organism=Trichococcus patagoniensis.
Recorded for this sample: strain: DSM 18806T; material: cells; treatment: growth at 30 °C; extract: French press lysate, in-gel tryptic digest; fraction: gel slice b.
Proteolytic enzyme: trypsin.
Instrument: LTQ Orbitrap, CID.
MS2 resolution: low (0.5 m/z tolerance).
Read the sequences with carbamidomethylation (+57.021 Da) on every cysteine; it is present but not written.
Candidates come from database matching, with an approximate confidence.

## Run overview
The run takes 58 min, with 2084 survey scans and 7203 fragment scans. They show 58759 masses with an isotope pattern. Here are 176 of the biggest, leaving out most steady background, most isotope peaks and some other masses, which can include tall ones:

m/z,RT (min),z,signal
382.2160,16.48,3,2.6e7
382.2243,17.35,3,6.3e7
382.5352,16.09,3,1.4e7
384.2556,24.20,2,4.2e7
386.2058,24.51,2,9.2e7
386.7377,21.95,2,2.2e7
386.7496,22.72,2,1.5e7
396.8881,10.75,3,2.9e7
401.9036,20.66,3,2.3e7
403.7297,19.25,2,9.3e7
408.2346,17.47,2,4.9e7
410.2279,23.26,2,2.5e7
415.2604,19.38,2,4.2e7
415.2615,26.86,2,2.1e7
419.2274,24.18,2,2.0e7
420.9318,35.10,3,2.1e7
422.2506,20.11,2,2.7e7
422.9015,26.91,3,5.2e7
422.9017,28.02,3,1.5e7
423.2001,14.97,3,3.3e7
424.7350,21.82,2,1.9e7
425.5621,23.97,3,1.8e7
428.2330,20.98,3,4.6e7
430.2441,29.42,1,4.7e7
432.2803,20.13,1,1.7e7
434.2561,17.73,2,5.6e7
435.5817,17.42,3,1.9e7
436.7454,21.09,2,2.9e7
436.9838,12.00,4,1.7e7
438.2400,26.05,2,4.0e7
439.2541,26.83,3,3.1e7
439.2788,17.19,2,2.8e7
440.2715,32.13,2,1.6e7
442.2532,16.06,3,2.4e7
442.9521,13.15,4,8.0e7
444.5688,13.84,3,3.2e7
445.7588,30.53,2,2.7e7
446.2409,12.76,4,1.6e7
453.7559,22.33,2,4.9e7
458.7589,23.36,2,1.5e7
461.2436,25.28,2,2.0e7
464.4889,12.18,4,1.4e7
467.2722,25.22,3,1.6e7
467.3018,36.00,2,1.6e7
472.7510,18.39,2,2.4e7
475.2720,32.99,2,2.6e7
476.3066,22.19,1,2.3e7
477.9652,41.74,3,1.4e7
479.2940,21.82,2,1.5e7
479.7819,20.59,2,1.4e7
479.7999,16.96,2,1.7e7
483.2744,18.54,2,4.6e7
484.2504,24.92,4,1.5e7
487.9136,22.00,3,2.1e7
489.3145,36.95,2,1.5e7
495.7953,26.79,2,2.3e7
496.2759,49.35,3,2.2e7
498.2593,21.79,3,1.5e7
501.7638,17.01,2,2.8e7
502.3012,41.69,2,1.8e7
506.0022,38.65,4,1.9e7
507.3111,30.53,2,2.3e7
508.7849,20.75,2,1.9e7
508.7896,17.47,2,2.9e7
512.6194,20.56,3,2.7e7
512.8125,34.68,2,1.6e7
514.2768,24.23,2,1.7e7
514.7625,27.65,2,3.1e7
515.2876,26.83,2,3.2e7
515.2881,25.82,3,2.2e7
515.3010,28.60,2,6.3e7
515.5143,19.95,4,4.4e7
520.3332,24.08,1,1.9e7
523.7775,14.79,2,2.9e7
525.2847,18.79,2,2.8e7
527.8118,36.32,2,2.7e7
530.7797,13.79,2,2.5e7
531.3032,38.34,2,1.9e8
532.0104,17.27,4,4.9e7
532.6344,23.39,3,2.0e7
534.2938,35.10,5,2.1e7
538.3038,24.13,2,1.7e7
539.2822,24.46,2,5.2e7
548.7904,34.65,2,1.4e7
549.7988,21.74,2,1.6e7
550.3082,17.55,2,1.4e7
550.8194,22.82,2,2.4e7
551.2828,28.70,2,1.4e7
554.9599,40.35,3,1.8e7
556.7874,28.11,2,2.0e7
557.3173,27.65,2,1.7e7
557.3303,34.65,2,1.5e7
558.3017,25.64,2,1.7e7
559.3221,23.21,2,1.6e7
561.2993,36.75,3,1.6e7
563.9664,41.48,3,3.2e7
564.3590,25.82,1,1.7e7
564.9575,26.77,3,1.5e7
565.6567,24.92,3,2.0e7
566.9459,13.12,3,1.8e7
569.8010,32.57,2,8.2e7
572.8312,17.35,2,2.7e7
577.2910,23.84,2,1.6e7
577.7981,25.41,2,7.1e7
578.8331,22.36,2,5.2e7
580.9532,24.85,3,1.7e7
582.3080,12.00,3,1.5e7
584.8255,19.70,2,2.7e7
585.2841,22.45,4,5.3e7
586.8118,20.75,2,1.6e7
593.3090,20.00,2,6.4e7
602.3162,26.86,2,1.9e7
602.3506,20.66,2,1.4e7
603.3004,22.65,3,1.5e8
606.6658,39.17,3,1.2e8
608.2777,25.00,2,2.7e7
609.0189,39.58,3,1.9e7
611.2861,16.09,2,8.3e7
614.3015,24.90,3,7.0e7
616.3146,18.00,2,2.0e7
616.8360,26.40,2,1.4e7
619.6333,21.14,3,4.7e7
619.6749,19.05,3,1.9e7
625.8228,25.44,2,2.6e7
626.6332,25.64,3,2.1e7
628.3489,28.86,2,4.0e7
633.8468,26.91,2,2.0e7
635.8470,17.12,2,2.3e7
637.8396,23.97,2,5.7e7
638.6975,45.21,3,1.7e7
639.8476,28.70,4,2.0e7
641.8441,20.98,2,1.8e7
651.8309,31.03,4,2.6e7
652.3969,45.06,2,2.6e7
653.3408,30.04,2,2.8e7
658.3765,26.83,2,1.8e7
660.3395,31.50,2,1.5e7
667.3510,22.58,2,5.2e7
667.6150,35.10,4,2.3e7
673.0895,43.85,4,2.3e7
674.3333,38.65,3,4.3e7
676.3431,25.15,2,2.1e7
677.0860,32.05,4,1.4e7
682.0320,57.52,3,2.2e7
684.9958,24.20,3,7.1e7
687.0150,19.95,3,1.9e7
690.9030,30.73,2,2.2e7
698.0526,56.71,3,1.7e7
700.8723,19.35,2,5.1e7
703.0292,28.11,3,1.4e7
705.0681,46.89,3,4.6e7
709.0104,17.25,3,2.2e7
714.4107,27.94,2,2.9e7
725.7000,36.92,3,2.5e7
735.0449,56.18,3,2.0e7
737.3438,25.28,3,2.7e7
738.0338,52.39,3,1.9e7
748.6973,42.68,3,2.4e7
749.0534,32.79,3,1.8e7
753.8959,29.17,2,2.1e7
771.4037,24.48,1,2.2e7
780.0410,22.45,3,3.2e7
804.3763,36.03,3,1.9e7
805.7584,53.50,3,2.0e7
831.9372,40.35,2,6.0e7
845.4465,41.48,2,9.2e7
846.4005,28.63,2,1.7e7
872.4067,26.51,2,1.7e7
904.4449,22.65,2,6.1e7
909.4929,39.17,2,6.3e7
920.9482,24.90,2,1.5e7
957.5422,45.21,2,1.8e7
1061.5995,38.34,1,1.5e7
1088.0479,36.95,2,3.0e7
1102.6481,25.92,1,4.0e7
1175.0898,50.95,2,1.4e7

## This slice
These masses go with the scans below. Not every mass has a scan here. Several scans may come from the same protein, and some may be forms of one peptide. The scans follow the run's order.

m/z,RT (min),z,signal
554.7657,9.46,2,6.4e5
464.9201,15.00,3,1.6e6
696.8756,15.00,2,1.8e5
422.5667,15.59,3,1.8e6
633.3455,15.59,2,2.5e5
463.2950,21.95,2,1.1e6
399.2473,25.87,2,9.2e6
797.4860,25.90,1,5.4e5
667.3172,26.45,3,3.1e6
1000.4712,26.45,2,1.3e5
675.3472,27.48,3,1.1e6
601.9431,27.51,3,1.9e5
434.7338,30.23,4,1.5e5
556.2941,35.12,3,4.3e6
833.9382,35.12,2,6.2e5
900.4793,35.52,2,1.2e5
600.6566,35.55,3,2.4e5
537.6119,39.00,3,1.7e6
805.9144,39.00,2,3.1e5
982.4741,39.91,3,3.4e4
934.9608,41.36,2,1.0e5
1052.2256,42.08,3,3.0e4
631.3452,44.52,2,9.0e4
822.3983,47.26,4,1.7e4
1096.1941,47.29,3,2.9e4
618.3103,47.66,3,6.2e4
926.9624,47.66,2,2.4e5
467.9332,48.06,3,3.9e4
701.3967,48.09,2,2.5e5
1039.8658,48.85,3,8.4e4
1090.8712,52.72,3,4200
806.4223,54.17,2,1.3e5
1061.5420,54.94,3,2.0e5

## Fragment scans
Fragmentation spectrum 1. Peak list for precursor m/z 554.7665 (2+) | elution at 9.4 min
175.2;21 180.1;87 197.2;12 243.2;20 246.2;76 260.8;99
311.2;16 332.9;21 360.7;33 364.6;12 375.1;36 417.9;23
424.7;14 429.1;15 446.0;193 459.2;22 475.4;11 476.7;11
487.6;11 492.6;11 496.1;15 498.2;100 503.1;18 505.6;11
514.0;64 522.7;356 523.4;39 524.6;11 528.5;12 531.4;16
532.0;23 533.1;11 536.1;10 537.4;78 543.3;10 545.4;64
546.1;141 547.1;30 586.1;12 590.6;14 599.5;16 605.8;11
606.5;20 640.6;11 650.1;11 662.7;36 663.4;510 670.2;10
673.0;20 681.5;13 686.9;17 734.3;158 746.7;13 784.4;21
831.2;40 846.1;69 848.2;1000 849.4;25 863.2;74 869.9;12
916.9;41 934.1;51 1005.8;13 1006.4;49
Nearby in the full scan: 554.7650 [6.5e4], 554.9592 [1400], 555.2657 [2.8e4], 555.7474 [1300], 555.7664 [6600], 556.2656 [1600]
Peak assignments: {"175.2": "y(1)", "246.2": "y(2)", "260.8": "b(2)", "375.1": "b(3)", "417.9": "a(4)", "446.0": "b(4)", "459.2": "y(4)", "498.2": "y(9)^2+", "663.4": "y(6)", "734.3": "y(7)", "831.2": "y(8)-NH3", "846.1": "b(8)-NH3", "848.2": "y(8)", "849.4": "y(8) M+1", "863.2": "b(8)", "934.1": "b(9)"}
Candidate: LM(+15.99)NAGM(+15.99)NVAR
Reliability: confident

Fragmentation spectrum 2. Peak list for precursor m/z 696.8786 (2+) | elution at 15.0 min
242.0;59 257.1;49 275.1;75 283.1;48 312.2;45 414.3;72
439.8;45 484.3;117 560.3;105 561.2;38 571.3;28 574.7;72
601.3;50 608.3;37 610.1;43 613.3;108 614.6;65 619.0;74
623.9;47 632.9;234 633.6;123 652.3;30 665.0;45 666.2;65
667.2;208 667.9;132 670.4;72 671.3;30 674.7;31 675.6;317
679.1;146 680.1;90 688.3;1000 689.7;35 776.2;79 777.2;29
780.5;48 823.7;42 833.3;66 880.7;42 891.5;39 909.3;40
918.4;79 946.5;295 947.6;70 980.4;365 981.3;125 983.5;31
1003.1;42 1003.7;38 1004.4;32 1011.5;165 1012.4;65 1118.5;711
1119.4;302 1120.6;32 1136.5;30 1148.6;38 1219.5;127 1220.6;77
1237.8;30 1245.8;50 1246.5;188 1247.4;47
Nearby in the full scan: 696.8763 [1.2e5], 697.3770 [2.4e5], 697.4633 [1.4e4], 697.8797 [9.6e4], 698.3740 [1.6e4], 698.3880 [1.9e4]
Peak assignments: {"257.1": "y(2)-H2O", "275.1": "y(2)", "484.3": "b(4)", "560.3": "y(5)", "561.2": "y(5) M+1", "613.3": "b(5)", "780.5": "y(7)", "833.3": "b(7)", "891.5": "y(8)-H2O", "918.4": "a(8)", "946.5": "b(8)", "947.6": "b(8) M+1", "1118.5": "b(10)", "1119.4": "b(10) M+1", "1246.5": "b(11)", "1247.4": "b(11) M+1"}
Candidate: LVRDEYGIGDKK
Reliability: confident

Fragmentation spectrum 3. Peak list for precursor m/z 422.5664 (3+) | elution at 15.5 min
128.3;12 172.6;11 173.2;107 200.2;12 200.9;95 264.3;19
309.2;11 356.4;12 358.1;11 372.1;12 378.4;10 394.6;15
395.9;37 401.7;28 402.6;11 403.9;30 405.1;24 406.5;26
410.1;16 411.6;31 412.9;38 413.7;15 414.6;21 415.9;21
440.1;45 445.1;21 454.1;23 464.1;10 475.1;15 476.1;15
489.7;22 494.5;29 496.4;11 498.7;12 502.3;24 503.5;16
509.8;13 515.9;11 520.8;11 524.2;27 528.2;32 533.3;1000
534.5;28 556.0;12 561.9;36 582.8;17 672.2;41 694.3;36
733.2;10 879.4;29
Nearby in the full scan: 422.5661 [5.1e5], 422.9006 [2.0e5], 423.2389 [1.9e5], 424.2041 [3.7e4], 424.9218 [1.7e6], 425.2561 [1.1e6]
Peak assignments: {"173.2": "a(2)", "200.9": "b(2)", "403.9": "b(8)^2+", "411.6": "y(7)^2+", "440.1": "y(8)^2+", "489.7": "y(9)^2+", "524.2": "y(10)-H2O^2+", "533.3": "y(10)^2+", "694.3": "y(6)", "879.4": "y(8)"}
Candidate: TVSVGQPHAELK
Reliability: confident

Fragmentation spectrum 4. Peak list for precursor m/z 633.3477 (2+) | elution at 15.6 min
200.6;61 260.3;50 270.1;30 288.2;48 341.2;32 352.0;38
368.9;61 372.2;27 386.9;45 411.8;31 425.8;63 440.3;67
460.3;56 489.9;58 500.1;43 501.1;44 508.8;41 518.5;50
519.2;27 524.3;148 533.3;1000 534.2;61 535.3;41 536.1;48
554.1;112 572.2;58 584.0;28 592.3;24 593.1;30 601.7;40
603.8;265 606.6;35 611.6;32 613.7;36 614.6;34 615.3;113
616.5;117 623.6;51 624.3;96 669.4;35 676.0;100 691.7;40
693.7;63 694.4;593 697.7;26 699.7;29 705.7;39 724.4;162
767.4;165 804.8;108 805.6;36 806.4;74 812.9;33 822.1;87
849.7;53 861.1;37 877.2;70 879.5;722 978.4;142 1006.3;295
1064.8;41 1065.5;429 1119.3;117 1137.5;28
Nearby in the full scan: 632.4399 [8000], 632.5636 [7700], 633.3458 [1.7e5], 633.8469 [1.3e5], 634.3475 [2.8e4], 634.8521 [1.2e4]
The same neutral mass as scan 3, at another charge and at about the same time. Recurring here: that scan's y(6), y(8) and y(10)^2+.
Peak assignments: {"270.1": "b(3)-H2O", "288.2": "b(3)", "372.2": "y(3)-NH3", "460.3": "y(4)", "524.3": "y(10)-H2O^2+", "533.3": "y(10)^2+", "554.1": "b(6)-H2O", "572.2": "b(6)", "624.3": "prec-H2O^2+", "669.4": "b(7)", "694.4": "y(6)", "806.4": "b(8)", "822.1": "y(7)", "877.2": "b(9)", "879.5": "y(8)", "978.4": "y(9)", "1006.3": "b(10)", "1065.5": "y(10)", "1119.3": "b(11)"}
Candidate: TVSVGQPHAELK
Reliability: confident

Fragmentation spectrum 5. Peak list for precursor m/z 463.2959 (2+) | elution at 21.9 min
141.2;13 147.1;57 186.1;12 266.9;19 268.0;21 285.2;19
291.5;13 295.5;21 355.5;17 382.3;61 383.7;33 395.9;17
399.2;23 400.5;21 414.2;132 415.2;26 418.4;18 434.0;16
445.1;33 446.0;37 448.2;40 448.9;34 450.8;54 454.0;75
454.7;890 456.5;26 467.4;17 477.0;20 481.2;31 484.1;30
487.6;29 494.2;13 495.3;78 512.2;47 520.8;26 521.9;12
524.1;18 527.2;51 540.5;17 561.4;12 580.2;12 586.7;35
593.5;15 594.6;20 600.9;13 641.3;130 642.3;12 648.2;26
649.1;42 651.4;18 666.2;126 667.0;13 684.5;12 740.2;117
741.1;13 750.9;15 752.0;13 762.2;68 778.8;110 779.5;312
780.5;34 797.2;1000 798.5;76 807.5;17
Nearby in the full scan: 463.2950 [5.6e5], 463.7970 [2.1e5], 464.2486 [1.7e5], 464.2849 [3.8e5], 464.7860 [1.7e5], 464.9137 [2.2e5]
Peak assignments: {"147.1": "y(1)", "268.0": "b(3)-NH3", "382.3": "b(4)-NH3", "399.2": "b(4)", "414.2": "y(4)", "415.2": "y(4) M+1", "495.3": "b(5)-NH3", "512.2": "b(5)", "527.2": "y(5)", "641.3": "y(6)", "642.3": "y(6) M+1", "648.2": "b(7)-H2O", "649.1": "b(7)-NH3", "666.2": "b(7)", "667.0": "b(7) M+1", "740.2": "y(7)", "741.1": "y(7) M+1", "779.5": "b(8)", "780.5": "b(8) M+1", "797.2": "y(8)"}
Candidate: KGVNLPGIK
Reliability: confident

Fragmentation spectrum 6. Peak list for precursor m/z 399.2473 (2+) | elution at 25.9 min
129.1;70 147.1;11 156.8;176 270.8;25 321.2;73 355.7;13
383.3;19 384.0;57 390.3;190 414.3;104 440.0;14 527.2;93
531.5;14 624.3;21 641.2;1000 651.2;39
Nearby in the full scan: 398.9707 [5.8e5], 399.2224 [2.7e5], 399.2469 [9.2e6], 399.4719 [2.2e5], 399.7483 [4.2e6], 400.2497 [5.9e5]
Against scan 5, this peptide measures about 128.10 Da lighter. Recurring here: scan 5's y(4), y(5) and y(6). Moved by the same mass: scan 5's b(4) to 270.8 (b(3) here), b(5) to 384.0 (b(4) here), b(8) to 651.2 (b(7) here).
Peak assignments: {"156.8": "b(2)", "270.8": "b(3)", "321.2": "y(6)^2+", "384.0": "b(4)", "390.3": "prec-H2O^2+", "414.3": "y(4)", "527.2": "y(5)", "624.3": "y(6)-NH3", "641.2": "y(6)", "651.2": "b(7)"}
Candidate: GVNLPGIK
Reliability: confident

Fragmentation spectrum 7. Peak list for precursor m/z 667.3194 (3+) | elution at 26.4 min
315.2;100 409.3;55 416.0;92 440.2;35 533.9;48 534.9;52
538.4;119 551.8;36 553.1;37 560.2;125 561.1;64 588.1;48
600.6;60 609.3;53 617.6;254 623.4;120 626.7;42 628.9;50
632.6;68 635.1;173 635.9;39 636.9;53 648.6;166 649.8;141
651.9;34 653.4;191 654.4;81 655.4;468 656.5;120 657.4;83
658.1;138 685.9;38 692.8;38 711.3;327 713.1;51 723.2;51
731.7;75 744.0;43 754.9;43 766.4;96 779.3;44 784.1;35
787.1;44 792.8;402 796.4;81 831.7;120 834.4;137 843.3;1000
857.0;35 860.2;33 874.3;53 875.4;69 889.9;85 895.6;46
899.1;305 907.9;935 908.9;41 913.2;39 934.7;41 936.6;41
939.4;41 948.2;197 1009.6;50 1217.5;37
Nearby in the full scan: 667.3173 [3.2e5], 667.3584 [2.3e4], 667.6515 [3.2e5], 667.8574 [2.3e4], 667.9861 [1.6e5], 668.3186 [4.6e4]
Peak assignments: {"315.2": "b(3)", "409.3": "y(3)", "416.0": "b(4)", "538.4": "y(4)", "617.6": "b(11)^2+ or y(10)-NH3^2+", "653.4": "y(5)", "711.3": "y(12)^2+", "766.4": "y(6)", "792.8": "y(13)^2+", "796.4": "b(14)^2+", "831.7": "b(15)^2+", "834.4": "y(14)-H2O^2+", "843.3": "y(14)^2+", "895.6": "y(7)", "899.1": "y(15)-H2O^2+", "907.9": "y(15)^2+", "1009.6": "y(8)"}
Candidate: NAETYNGKLNELDEAYR
Reliability: confident

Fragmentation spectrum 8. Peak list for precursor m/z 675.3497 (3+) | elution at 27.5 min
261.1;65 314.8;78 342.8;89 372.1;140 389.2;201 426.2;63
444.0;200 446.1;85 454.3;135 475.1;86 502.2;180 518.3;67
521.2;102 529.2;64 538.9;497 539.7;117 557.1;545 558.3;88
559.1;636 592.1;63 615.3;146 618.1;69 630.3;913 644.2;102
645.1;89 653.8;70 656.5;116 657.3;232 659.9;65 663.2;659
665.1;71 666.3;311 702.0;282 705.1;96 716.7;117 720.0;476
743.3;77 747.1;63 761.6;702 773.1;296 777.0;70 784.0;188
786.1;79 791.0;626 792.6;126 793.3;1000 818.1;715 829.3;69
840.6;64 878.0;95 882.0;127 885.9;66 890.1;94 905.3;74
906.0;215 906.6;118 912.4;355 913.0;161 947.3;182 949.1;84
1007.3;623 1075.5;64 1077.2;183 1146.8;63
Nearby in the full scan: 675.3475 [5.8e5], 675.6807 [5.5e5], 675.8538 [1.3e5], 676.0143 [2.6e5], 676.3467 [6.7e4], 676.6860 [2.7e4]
Peak assignments: {"261.1": "y(2)", "372.1": "y(6)^2+ or y(3)-NH3", "389.2": "y(3)", "475.1": "b(9)^2+", "502.2": "y(4)", "521.2": "b(4)", "592.1": "b(5)", "615.3": "y(5)", "663.2": "b(6)", "705.1": "b(13)^2+", "716.7": "y(13)^2+", "743.3": "y(6)", "761.6": "b(14)^2+", "818.1": "b(15)^2+", "947.3": "y(8)", "1075.5": "y(9)", "1146.8": "y(10)"}
Candidate: YTQQAASQAQGFQIIQNK
Reliability: fairly confident

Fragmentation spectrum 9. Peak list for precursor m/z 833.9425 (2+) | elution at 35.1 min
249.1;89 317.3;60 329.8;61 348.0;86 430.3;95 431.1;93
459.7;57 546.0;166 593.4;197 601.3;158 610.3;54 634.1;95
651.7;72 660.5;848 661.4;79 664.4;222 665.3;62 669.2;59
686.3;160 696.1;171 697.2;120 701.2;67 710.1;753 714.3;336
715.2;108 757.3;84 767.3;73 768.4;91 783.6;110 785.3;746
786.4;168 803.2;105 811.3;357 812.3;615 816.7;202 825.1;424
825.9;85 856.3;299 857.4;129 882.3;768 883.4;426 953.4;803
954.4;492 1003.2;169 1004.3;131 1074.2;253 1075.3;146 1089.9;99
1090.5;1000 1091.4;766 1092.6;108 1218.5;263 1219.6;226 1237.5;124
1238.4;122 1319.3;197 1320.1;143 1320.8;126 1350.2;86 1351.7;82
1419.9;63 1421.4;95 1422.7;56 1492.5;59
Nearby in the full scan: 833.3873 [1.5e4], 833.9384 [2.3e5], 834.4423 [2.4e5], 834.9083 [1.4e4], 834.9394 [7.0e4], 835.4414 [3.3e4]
Peak assignments: {"249.1": "b(2)", "317.3": "y(3)", "329.8": "b(3)-H2O", "348.0": "b(3)", "430.3": "y(4)", "546.0": "y(10)^2+", "593.4": "y(5)", "660.5": "y(12)^2+", "664.4": "y(6)", "665.3": "y(6) M+1", "686.3": "a(6)", "696.1": "b(6)-H2O", "710.1": "y(13)^2+", "714.3": "b(6)", "715.2": "b(6) M+1", "757.3": "a(7)", "767.3": "b(7)-H2O", "783.6": "y(14)^2+", "785.3": "b(7)", "786.4": "b(7) M+1", "811.3": "y(7)", "825.1": "prec-H2O^2+", "856.3": "b(8)", "857.4": "b(8) M+1", "882.3": "y(8)", "883.4": "y(8) M+1", "953.4": "y(9)", "954.4": "y(9) M+1", "1003.2": "b(9)", "1004.3": "b(9) M+1", "1074.2": "b(10)", "1075.3": "b(10) M+1", "1090.5": "y(10)", "1091.4": "y(10) M+1", "1218.5": "y(11)", "1219.6": "y(11) M+1", "1237.5": "b(11)", "1238.4": "b(11) M+1", "1319.3": "y(12)", "1320.1": "y(12) M+1", "1421.4": "b(13)", "1492.5": "b(14)"}
Candidate: TFVTQHAAFAYLAAR
Reliability: confident

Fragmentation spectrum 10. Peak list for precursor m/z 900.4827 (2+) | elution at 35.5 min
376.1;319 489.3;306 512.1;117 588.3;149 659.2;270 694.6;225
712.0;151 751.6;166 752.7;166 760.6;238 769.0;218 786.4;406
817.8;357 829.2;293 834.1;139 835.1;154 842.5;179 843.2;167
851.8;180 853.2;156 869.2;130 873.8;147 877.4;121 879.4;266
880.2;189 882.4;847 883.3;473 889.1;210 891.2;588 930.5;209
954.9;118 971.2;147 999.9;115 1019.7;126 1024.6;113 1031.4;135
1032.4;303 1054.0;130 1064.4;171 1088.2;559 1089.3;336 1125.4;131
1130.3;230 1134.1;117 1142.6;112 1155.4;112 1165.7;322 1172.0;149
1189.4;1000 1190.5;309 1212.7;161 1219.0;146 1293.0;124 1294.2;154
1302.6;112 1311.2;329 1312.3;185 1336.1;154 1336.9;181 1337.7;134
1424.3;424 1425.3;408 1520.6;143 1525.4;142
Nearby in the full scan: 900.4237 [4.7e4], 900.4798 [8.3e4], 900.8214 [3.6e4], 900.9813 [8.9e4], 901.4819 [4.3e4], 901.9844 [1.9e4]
Peak assignments: {"376.1": "y(3)", "489.3": "y(4)", "588.3": "y(5)", "659.2": "y(6)", "712.0": "b(6)", "769.0": "b(7)", "829.2": "y(8)", "853.2": "b(8)-NH3", "891.2": "prec-H2O^2+", "930.5": "y(9)", "971.2": "b(9)", "1031.4": "y(10)", "1088.2": "y(11)", "1089.3": "y(11) M+1", "1189.4": "y(12)", "1190.5": "y(12) M+1", "1294.2": "b(13)-NH3", "1424.3": "b(14)", "1425.3": "b(14) M+1", "1520.6": "y(15)-NH3", "1525.4": "b(15)"}
Candidate: YVSNFTGTTGLAVITQK
Reliability: confident

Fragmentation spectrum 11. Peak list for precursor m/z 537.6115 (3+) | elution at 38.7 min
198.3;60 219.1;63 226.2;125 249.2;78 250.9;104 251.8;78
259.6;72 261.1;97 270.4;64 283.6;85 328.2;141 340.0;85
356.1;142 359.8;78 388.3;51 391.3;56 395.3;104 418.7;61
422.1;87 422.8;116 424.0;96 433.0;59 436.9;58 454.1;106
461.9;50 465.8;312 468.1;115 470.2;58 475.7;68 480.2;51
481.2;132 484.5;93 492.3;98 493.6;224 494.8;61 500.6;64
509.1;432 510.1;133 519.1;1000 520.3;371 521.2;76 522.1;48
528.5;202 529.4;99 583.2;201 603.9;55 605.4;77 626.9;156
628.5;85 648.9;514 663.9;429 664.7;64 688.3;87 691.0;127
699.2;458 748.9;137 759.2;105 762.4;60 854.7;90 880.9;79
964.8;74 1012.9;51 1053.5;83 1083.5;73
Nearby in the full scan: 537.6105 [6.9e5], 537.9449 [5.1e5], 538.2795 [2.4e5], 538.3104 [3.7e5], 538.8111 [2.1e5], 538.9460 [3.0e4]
Peak assignments: {"226.2": "y(2)-H2O", "328.2": "a(5)", "356.1": "b(5)", "626.9": "b(13)^2+", "628.5": "y(11)^2+", "663.9": "y(12)^2+", "699.2": "y(13)^2+", "748.9": "y(14)^2+"}
Candidate: GGVAAFIDAEHALDPK
Reliability: fairly confident

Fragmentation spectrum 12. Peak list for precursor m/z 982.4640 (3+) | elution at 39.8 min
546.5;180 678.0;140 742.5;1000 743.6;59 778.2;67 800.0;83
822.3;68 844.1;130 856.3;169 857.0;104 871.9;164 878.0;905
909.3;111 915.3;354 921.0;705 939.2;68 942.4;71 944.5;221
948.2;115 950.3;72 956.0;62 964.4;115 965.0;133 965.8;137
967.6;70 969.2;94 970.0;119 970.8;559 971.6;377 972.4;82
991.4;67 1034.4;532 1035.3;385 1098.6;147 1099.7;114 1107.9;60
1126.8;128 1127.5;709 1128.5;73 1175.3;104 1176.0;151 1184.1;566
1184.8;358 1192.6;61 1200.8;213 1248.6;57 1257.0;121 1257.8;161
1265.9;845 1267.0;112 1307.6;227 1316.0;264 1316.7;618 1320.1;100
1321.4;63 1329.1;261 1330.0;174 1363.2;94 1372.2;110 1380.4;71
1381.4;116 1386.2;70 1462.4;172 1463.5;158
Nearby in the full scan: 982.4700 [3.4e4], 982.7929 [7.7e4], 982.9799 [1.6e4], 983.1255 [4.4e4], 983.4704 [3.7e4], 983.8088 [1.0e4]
Compared with scan 7, this peptide measures about 945.43 Da heavier. Moved by the same mass, divided by the ion's charge: scan 7's y(12)^2+ to 1184.1 (y(21)^2+ here), y(13)^2+ to 1265.9 (y(22)^2+ here), y(14)^2+ to 1316.0 (y(23)^2+ here), y(15)^2+ to 1380.4 (y(24)^2+ here).
Peak assignments: {"742.5": "y(13)^2+", "800.0": "y(14)^2+", "822.3": "y(7)", "844.1": "y(22)^3+", "856.3": "y(15)^2+", "878.0": "b(8)", "921.0": "y(16)^2+", "944.5": "y(25)^3+", "964.4": "y(9)", "1034.4": "y(18)^2+", "1098.6": "y(19)^2+", "1126.8": "y(20)^2+ or b(20)-H2O^2+", "1184.1": "y(21)^2+", "1200.8": "b(21)^2+", "1265.9": "y(22)^2+", "1316.0": "y(23)^2+", "1320.1": "b(24)-H2O^2+", "1329.1": "b(24)^2+", "1380.4": "y(24)^2+", "1386.2": "b(25)^2+", "1462.4": "b(13)", "1463.5": "b(13) M+1"}
Candidate: NAETYNGKLNELDEAYRAAFEGAENR
Reliability: confident

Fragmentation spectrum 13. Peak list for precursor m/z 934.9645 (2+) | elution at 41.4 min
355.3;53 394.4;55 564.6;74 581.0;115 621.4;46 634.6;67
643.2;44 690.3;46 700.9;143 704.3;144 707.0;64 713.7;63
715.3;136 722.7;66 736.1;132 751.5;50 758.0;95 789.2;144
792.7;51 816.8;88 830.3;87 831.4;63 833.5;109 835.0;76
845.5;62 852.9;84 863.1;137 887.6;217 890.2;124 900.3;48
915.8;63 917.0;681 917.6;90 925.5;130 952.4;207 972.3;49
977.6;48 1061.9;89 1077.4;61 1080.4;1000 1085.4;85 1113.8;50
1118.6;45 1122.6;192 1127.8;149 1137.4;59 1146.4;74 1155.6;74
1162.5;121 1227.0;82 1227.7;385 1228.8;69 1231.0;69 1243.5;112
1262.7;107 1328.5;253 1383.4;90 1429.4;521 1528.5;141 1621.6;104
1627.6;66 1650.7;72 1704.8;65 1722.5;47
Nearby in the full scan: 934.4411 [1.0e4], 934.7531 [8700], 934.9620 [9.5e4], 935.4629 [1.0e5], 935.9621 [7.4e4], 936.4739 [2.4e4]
Peak assignments: {"715.3": "y(11)^2+", "789.2": "b(7)", "900.3": "y(7)-NH3", "917.0": "y(7)", "925.5": "prec-H2O^2+", "952.4": "b(8)", "1080.4": "y(8)", "1227.7": "y(9)", "1228.8": "y(9) M+1", "1328.5": "y(10)", "1429.4": "y(11)", "1528.5": "y(12)", "1621.6": "b(13)", "1627.6": "y(13)", "1722.5": "b(14)"}
Candidate: LQVVTTFYPM(+15.99)YDFTK
Reliability: confident

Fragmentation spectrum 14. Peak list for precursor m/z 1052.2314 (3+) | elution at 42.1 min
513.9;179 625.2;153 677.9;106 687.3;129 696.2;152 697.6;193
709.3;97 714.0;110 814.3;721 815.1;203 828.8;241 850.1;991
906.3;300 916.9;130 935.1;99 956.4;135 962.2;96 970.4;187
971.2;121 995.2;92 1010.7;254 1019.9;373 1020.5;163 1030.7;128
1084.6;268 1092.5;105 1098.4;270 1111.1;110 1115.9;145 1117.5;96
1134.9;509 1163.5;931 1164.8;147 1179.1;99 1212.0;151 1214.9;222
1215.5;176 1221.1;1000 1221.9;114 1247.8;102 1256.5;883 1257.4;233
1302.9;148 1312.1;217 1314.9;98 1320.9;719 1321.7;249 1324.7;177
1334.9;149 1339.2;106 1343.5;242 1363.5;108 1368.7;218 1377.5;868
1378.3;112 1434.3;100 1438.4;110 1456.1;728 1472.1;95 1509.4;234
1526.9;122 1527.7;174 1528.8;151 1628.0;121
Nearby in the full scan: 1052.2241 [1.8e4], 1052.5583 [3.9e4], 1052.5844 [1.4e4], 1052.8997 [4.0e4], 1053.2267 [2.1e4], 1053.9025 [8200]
Peak assignments: {"697.6": "y(6)", "814.3": "y(14)^2+", "850.1": "y(15)^2+", "906.3": "y(16)^2+", "970.4": "y(17)^2+ or b(10)-NH3", "1019.9": "y(18)^2+", "1084.6": "y(19)^2+", "1134.9": "y(20)^2+", "1163.5": "y(21)^2+", "1215.5": "b(12)", "1221.1": "y(22)^2+", "1256.5": "y(23)^2+ or b(24)-H2O^2+", "1302.9": "y(11)", "1320.9": "y(24)^2+", "1343.5": "b(13)", "1377.5": "y(25)^2+", "1434.3": "y(26)^2+", "1527.7": "b(15)", "1528.8": "b(15) M+1", "1628.0": "y(14)"}
Candidate: DATIIEADGTEVQIAPIDVQYQSAPLLKR
Reliability: confident

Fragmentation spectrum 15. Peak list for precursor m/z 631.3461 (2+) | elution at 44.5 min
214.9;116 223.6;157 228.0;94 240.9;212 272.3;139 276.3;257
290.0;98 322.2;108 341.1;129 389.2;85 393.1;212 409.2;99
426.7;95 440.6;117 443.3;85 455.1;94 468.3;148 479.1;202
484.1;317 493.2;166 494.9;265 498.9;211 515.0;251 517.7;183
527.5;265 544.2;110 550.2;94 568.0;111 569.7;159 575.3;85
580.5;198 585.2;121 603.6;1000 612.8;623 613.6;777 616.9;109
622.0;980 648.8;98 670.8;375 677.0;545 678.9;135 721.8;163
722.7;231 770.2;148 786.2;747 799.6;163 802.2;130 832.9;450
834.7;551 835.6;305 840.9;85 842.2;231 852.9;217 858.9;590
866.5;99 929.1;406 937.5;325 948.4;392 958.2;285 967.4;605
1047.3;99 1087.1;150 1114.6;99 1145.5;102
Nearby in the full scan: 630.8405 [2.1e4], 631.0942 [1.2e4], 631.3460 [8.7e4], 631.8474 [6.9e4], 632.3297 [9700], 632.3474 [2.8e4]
Peak assignments: {"276.3": "y(2)", "389.2": "y(3)", "622.0": "prec-H2O^2+", "722.7": "y(6)", "948.4": "y(8)"}
Candidate: DVVILMDSLTR
Reliability: confident

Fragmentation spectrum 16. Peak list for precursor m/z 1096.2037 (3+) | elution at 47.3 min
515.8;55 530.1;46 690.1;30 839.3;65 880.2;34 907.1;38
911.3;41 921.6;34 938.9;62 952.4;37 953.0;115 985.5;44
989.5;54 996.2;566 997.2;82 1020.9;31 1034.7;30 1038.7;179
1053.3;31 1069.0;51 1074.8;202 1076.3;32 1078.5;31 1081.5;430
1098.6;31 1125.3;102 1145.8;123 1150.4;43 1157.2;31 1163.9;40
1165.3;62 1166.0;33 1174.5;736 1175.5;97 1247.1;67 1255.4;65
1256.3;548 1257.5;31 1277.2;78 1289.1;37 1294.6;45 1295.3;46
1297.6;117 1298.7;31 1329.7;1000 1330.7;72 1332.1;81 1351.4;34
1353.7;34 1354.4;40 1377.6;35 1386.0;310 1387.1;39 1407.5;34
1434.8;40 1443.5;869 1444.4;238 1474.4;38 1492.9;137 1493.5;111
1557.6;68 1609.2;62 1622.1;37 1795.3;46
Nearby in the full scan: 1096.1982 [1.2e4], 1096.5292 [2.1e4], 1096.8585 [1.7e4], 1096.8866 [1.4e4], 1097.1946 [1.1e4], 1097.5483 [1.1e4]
Peak assignments: {"953.0": "y(17)^2+", "985.5": "y(9)-H2O", "1053.3": "y(19)^2+", "1069.0": "b(20)^2+", "1081.5": "y(20)^2+", "1125.3": "b(10)", "1145.8": "y(21)^2+", "1150.4": "y(10)", "1174.5": "y(22)^2+", "1256.3": "y(23)^2+", "1277.2": "b(24)-H2O^2+", "1329.7": "y(24)^2+", "1386.0": "y(25)^2+", "1443.5": "y(26)^2+", "1492.9": "y(27)^2+ or b(14)-H2O"}
Candidate: TAEVDIM(+15.99)YGEGISQVGEIIDM(+15.99)ASEKDIVNK
Reliability: confident

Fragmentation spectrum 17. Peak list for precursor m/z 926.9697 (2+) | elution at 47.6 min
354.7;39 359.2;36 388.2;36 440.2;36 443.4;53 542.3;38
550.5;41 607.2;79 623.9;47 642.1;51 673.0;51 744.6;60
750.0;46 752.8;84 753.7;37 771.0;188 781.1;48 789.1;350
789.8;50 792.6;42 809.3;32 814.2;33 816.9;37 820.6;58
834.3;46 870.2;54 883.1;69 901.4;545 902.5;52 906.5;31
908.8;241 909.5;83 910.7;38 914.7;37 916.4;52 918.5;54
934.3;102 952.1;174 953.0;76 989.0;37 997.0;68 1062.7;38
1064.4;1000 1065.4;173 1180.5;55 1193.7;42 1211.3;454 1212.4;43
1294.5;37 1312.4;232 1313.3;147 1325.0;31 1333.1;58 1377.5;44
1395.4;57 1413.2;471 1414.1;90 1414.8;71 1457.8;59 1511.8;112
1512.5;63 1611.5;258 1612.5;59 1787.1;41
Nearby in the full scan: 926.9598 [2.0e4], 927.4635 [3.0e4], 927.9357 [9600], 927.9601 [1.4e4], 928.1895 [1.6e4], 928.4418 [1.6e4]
Against scan 13, the neutral mass is about 15.99 Da lighter. Recurring here: that scan's b(7) and b(8). Moved by the same mass: scan 13's y(7) to 901.4, y(8) to 1064.4, y(9) to 1211.3, y(10) to 1312.4, y(11) to 1413.2.
Peak assignments: {"440.2": "b(4)", "642.1": "b(6)", "673.0": "y(5)", "789.1": "b(7)", "870.2": "y(14)^2+", "883.1": "y(7)-H2O", "901.4": "y(7)", "902.5": "y(7) M+1", "934.3": "b(8)-H2O", "952.1": "b(8)", "953.0": "b(8) M+1", "1064.4": "y(8)", "1065.4": "y(8) M+1", "1180.5": "b(10)", "1211.3": "y(9)", "1212.4": "y(9) M+1", "1312.4": "y(10)", "1313.3": "y(10) M+1", "1395.4": "y(11)-H2O", "1413.2": "y(11)", "1414.1": "y(11) M+1", "1512.5": "y(12)", "1611.5": "y(13)", "1612.5": "y(13) M+1"}
Candidate: LQVVTTFYPMYDFTK
Reliability: confident

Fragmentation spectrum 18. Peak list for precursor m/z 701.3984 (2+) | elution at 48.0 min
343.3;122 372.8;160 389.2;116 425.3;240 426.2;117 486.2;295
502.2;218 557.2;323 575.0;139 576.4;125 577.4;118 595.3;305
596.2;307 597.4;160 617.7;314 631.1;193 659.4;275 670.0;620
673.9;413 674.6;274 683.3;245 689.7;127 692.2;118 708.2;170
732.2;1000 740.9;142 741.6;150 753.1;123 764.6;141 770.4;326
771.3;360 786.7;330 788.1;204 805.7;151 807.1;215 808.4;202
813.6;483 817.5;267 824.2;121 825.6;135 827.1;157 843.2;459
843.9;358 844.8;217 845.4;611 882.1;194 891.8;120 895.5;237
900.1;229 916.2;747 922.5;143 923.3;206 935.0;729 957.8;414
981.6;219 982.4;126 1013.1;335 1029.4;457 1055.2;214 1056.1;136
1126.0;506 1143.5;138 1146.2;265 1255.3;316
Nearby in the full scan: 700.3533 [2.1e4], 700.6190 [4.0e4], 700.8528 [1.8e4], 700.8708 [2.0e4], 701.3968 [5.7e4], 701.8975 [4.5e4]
Peak assignments: {"372.8": "b(4)", "389.2": "y(3)", "486.2": "b(5)", "502.2": "y(4)", "557.2": "b(6)", "631.1": "y(5)", "670.0": "b(7)", "692.2": "prec-H2O^2+", "732.2": "y(6)", "753.1": "b(8)-H2O", "771.3": "b(8)", "845.4": "y(7)", "882.1": "b(9)-H2O", "900.1": "b(9)", "916.2": "y(8)", "1029.4": "y(9)", "1255.3": "b(12)"}
Candidate: ASDVLAITEILEK
Reliability: confident

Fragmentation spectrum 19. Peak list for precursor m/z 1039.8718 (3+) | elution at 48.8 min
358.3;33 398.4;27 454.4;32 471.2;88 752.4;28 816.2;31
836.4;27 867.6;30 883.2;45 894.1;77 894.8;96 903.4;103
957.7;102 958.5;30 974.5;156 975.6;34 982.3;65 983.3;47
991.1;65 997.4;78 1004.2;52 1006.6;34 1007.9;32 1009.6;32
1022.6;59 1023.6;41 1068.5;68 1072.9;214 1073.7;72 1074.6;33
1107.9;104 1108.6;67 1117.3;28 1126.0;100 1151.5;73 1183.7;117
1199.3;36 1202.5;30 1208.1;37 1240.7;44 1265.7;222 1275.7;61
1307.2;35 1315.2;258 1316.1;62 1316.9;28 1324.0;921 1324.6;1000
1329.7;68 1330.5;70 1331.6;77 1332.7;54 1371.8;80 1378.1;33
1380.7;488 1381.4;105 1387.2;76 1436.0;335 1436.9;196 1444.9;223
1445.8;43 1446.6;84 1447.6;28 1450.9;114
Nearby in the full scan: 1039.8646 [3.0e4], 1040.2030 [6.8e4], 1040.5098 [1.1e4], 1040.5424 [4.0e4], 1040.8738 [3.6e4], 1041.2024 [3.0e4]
Peak assignments: no assignments
Candidate: no peptide assigned

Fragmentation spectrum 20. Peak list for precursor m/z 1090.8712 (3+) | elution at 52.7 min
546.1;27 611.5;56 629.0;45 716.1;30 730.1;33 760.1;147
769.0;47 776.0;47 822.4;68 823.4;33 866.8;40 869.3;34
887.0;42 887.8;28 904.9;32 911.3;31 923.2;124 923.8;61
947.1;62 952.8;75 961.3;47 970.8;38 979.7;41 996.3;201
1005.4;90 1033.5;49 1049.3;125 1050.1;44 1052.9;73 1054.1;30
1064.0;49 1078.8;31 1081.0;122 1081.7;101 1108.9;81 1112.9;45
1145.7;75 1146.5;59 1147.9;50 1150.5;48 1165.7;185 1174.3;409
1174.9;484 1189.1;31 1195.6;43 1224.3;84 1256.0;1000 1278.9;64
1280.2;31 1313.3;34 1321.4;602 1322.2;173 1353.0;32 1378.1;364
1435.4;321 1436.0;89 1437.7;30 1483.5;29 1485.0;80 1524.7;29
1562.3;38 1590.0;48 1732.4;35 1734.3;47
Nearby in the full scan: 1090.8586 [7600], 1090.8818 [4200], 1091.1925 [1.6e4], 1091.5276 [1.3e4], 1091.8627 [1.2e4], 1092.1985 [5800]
Against scan 16, the neutral mass is about 16.00 Da lighter. Shared peaks include that scan's y(10), y(20)^2+, y(22)^2+ and y(23)^2+. Moved by the same mass, divided by the ion's charge: that scan's y(24)^2+ to 1321.4, y(25)^2+ to 1378.1, y(26)^2+ to 1435.4.
Peak assignments: {"760.1": "b(7)", "923.2": "b(8)", "947.1": "b(18)^2+", "996.3": "y(18)^2+", "1081.7": "y(20)^2+", "1150.5": "y(10)", "1165.7": "y(22)-H2O^2+", "1174.9": "y(22)^2+", "1256.0": "y(23)^2+", "1321.4": "y(24)^2+", "1378.1": "y(25)^2+", "1435.4": "y(26)^2+", "1485.0": "y(27)^2+"}
Candidate: TAEVDIMYGEGISQVGEIIDM(+15.99)ASEKDIVNK
Reliability: fairly confident

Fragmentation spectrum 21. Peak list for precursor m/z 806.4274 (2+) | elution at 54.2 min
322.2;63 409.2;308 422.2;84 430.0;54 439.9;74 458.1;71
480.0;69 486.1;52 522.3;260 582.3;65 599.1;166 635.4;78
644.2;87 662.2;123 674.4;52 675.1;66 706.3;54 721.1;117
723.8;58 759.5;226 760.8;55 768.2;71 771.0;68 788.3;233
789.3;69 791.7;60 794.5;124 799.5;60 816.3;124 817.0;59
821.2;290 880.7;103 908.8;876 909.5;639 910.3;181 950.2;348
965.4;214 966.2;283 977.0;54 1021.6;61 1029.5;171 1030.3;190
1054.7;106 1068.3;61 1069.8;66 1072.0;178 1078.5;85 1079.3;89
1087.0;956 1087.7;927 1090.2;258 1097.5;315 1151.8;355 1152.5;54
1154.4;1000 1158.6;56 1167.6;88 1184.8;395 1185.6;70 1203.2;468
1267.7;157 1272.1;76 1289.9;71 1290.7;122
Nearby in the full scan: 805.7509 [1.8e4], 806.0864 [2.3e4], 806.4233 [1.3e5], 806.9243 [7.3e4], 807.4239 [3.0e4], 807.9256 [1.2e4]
Peak assignments: {"322.2": "y(2)", "409.2": "y(3)", "430.0": "a(5)", "439.9": "b(5)-H2O", "458.1": "b(5)", "522.3": "y(4)", "635.4": "y(5)", "644.2": "b(7)-H2O", "662.2": "b(7)", "706.3": "y(6)", "721.1": "y(13)^2+", "821.2": "y(7)", "950.2": "y(8)", "1079.3": "y(9)-H2O", "1090.2": "b(11)", "1097.5": "y(9)", "1154.4": "y(10)", "1267.7": "y(11)", "1290.7": "b(13)"}
Candidate: GLSSLGFEDALLSFR
Reliability: confident

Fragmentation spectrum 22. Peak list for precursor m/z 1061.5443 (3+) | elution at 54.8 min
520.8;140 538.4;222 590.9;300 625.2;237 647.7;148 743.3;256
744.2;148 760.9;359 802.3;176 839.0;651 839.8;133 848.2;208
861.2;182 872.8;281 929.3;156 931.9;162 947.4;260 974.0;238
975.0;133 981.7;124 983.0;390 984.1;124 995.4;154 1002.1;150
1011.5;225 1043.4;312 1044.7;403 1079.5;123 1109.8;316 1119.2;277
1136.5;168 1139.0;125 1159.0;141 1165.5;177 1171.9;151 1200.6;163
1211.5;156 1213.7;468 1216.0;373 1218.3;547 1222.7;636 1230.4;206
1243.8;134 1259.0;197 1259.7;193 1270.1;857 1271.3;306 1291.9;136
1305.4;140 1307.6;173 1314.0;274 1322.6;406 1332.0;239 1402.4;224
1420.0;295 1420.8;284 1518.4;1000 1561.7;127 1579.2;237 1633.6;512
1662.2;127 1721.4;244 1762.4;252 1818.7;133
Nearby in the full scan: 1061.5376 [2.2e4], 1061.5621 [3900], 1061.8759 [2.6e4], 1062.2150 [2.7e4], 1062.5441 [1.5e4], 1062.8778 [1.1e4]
Peak assignments: {"625.2": "y(5)", "760.9": "b(6)", "839.0": "y(7)", "848.2": "b(7)", "872.8": "b(16)-H2O^2+", "929.3": "b(8)-H2O", "974.0": "b(18)^2+ or y(19)-H2O^2+", "983.0": "y(19)^2+", "1044.7": "b(20)^2+", "1159.0": "y(23)-H2O^2+", "1165.5": "y(11)", "1211.5": "y(24)^2+", "1213.7": "b(24)-H2O^2+", "1218.3": "b(11)", "1222.7": "b(24)^2+", "1259.0": "y(25)-H2O^2+", "1305.4": "y(13)-H2O", "1314.0": "b(26)-H2O^2+", "1332.0": "y(26)^2+", "1518.4": "b(29)^2+", "1633.6": "b(15)", "1762.4": "b(16)"}
Candidate: YNLEQISVTGLNAETEPSAAALATLSEYVK
Reliability: fairly confident

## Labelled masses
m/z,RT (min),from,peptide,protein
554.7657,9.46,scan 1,LM(+15.99)NAGM(+15.99)NVAR,Pyruvate kinase (A0A2T5ILI6)
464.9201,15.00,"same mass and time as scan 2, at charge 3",LVRDEYGIGDKK,recA
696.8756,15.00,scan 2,LVRDEYGIGDKK,recA
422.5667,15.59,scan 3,TVSVGQPHAELK,Xaa-Pro aminopeptidase (A0A2T5IKI3)
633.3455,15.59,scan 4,TVSVGQPHAELK,Xaa-Pro aminopeptidase (A0A2T5IKI3)
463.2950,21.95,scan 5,KGVNLPGIK,Pyruvate kinase (A0A2T5ILI6)
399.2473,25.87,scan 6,GVNLPGIK,Pyruvate kinase (A0A2T5ILI6)
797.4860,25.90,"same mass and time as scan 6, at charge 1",GVNLPGIK,Pyruvate kinase (A0A2T5ILI6)
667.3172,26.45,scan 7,NAETYNGKLNELDEAYR,Zinc transport system substrate-binding protein (A0A2T5IMP8)
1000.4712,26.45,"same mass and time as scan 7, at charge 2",NAETYNGKLNELDEAYR,Zinc transport system substrate-binding protein (A0A2T5IMP8)
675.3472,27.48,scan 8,YTQQAASQAQGFQIIQNK,Xaa-Pro aminopeptidase (A0A2T5IKI3)
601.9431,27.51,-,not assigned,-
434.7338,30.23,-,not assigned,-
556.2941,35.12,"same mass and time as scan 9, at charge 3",TFVTQHAAFAYLAAR,Zinc transport system substrate-binding protein (A0A2T5IMP8)
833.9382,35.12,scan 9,TFVTQHAAFAYLAAR,Zinc transport system substrate-binding protein (A0A2T5IMP8)
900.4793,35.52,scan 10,YVSNFTGTTGLAVITQK,Xaa-Pro aminopeptidase (A0A2T5IKI3)
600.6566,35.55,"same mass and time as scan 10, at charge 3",YVSNFTGTTGLAVITQK,Xaa-Pro aminopeptidase (A0A2T5IKI3)
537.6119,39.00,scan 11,GGVAAFIDAEHALDPK,recA
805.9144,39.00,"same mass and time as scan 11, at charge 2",GGVAAFIDAEHALDPK,recA
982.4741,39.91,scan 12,NAETYNGKLNELDEAYRAAFEGAENR,Zinc transport system substrate-binding protein (A0A2T5IMP8)
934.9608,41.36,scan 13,LQVVTTFYPM(+15.99)YDFTK,Zinc transport system substrate-binding protein (A0A2T5IMP8)
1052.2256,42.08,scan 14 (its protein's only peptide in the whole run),DATIIEADGTEVQIAPIDVQYQSAPLLKR,Zinc metalloprotease (A0A2T5IK96) (rests on one peptide)
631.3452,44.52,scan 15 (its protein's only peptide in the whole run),DVVILMDSLTR,rho (rests on one peptide)
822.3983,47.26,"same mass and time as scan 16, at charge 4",TAEVDIM(+15.99)YGEGISQVGEIIDM(+15.99)ASEKDIVNK,recA
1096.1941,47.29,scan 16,TAEVDIM(+15.99)YGEGISQVGEIIDM(+15.99)ASEKDIVNK,recA
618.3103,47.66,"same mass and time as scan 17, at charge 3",LQVVTTFYPMYDFTK,Zinc transport system substrate-binding protein (A0A2T5IMP8)
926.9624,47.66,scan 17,LQVVTTFYPMYDFTK,Zinc transport system substrate-binding protein (A0A2T5IMP8)
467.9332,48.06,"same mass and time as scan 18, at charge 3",ASDVLAITEILEK,Pyruvate kinase (A0A2T5ILI6)
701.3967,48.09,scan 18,ASDVLAITEILEK,Pyruvate kinase (A0A2T5ILI6)
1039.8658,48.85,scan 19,not assigned,-
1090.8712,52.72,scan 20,TAEVDIMYGEGISQVGEIIDM(+15.99)ASEKDIVNK,recA
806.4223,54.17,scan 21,GLSSLGFEDALLSFR,Xaa-Pro aminopeptidase (A0A2T5IKI3)
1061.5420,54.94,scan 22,YNLEQISVTGLNAETEPSAAALATLSEYVK,Zinc transport system substrate-binding protein (A0A2T5IMP8)

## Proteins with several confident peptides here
- Scans 1, 5, 6 and 18: 4 peptides of Pyruvate kinase (C8U37_10753, A0A2T5ILI6). These scans cover residues 23-32, 156-164 and 197-209 of its 585 residues.
- Scans 2, 11, 16 and 20: 3 peptides of Protein RecA (recA, A0A2T5ILH1). These scans cover residues 89-104, 259-288 and 324-335 of its 356 residues.
- Scans 3, 4, 8, 10 and 21: 4 peptides of Xaa-Pro aminopeptidase (C8U37_10998, A0A2T5IKI3). These scans cover residues 29-45, 55-72, 87-101 and 227-238 of its 353 residues.
- Scans 7, 9, 12, 13, 17 and 22: 5 peptides of Zinc transport system substrate-binding protein (C8U37_1051, A0A2T5IMP8). These scans cover residues 38-52 and 187-257 of its 322 residues.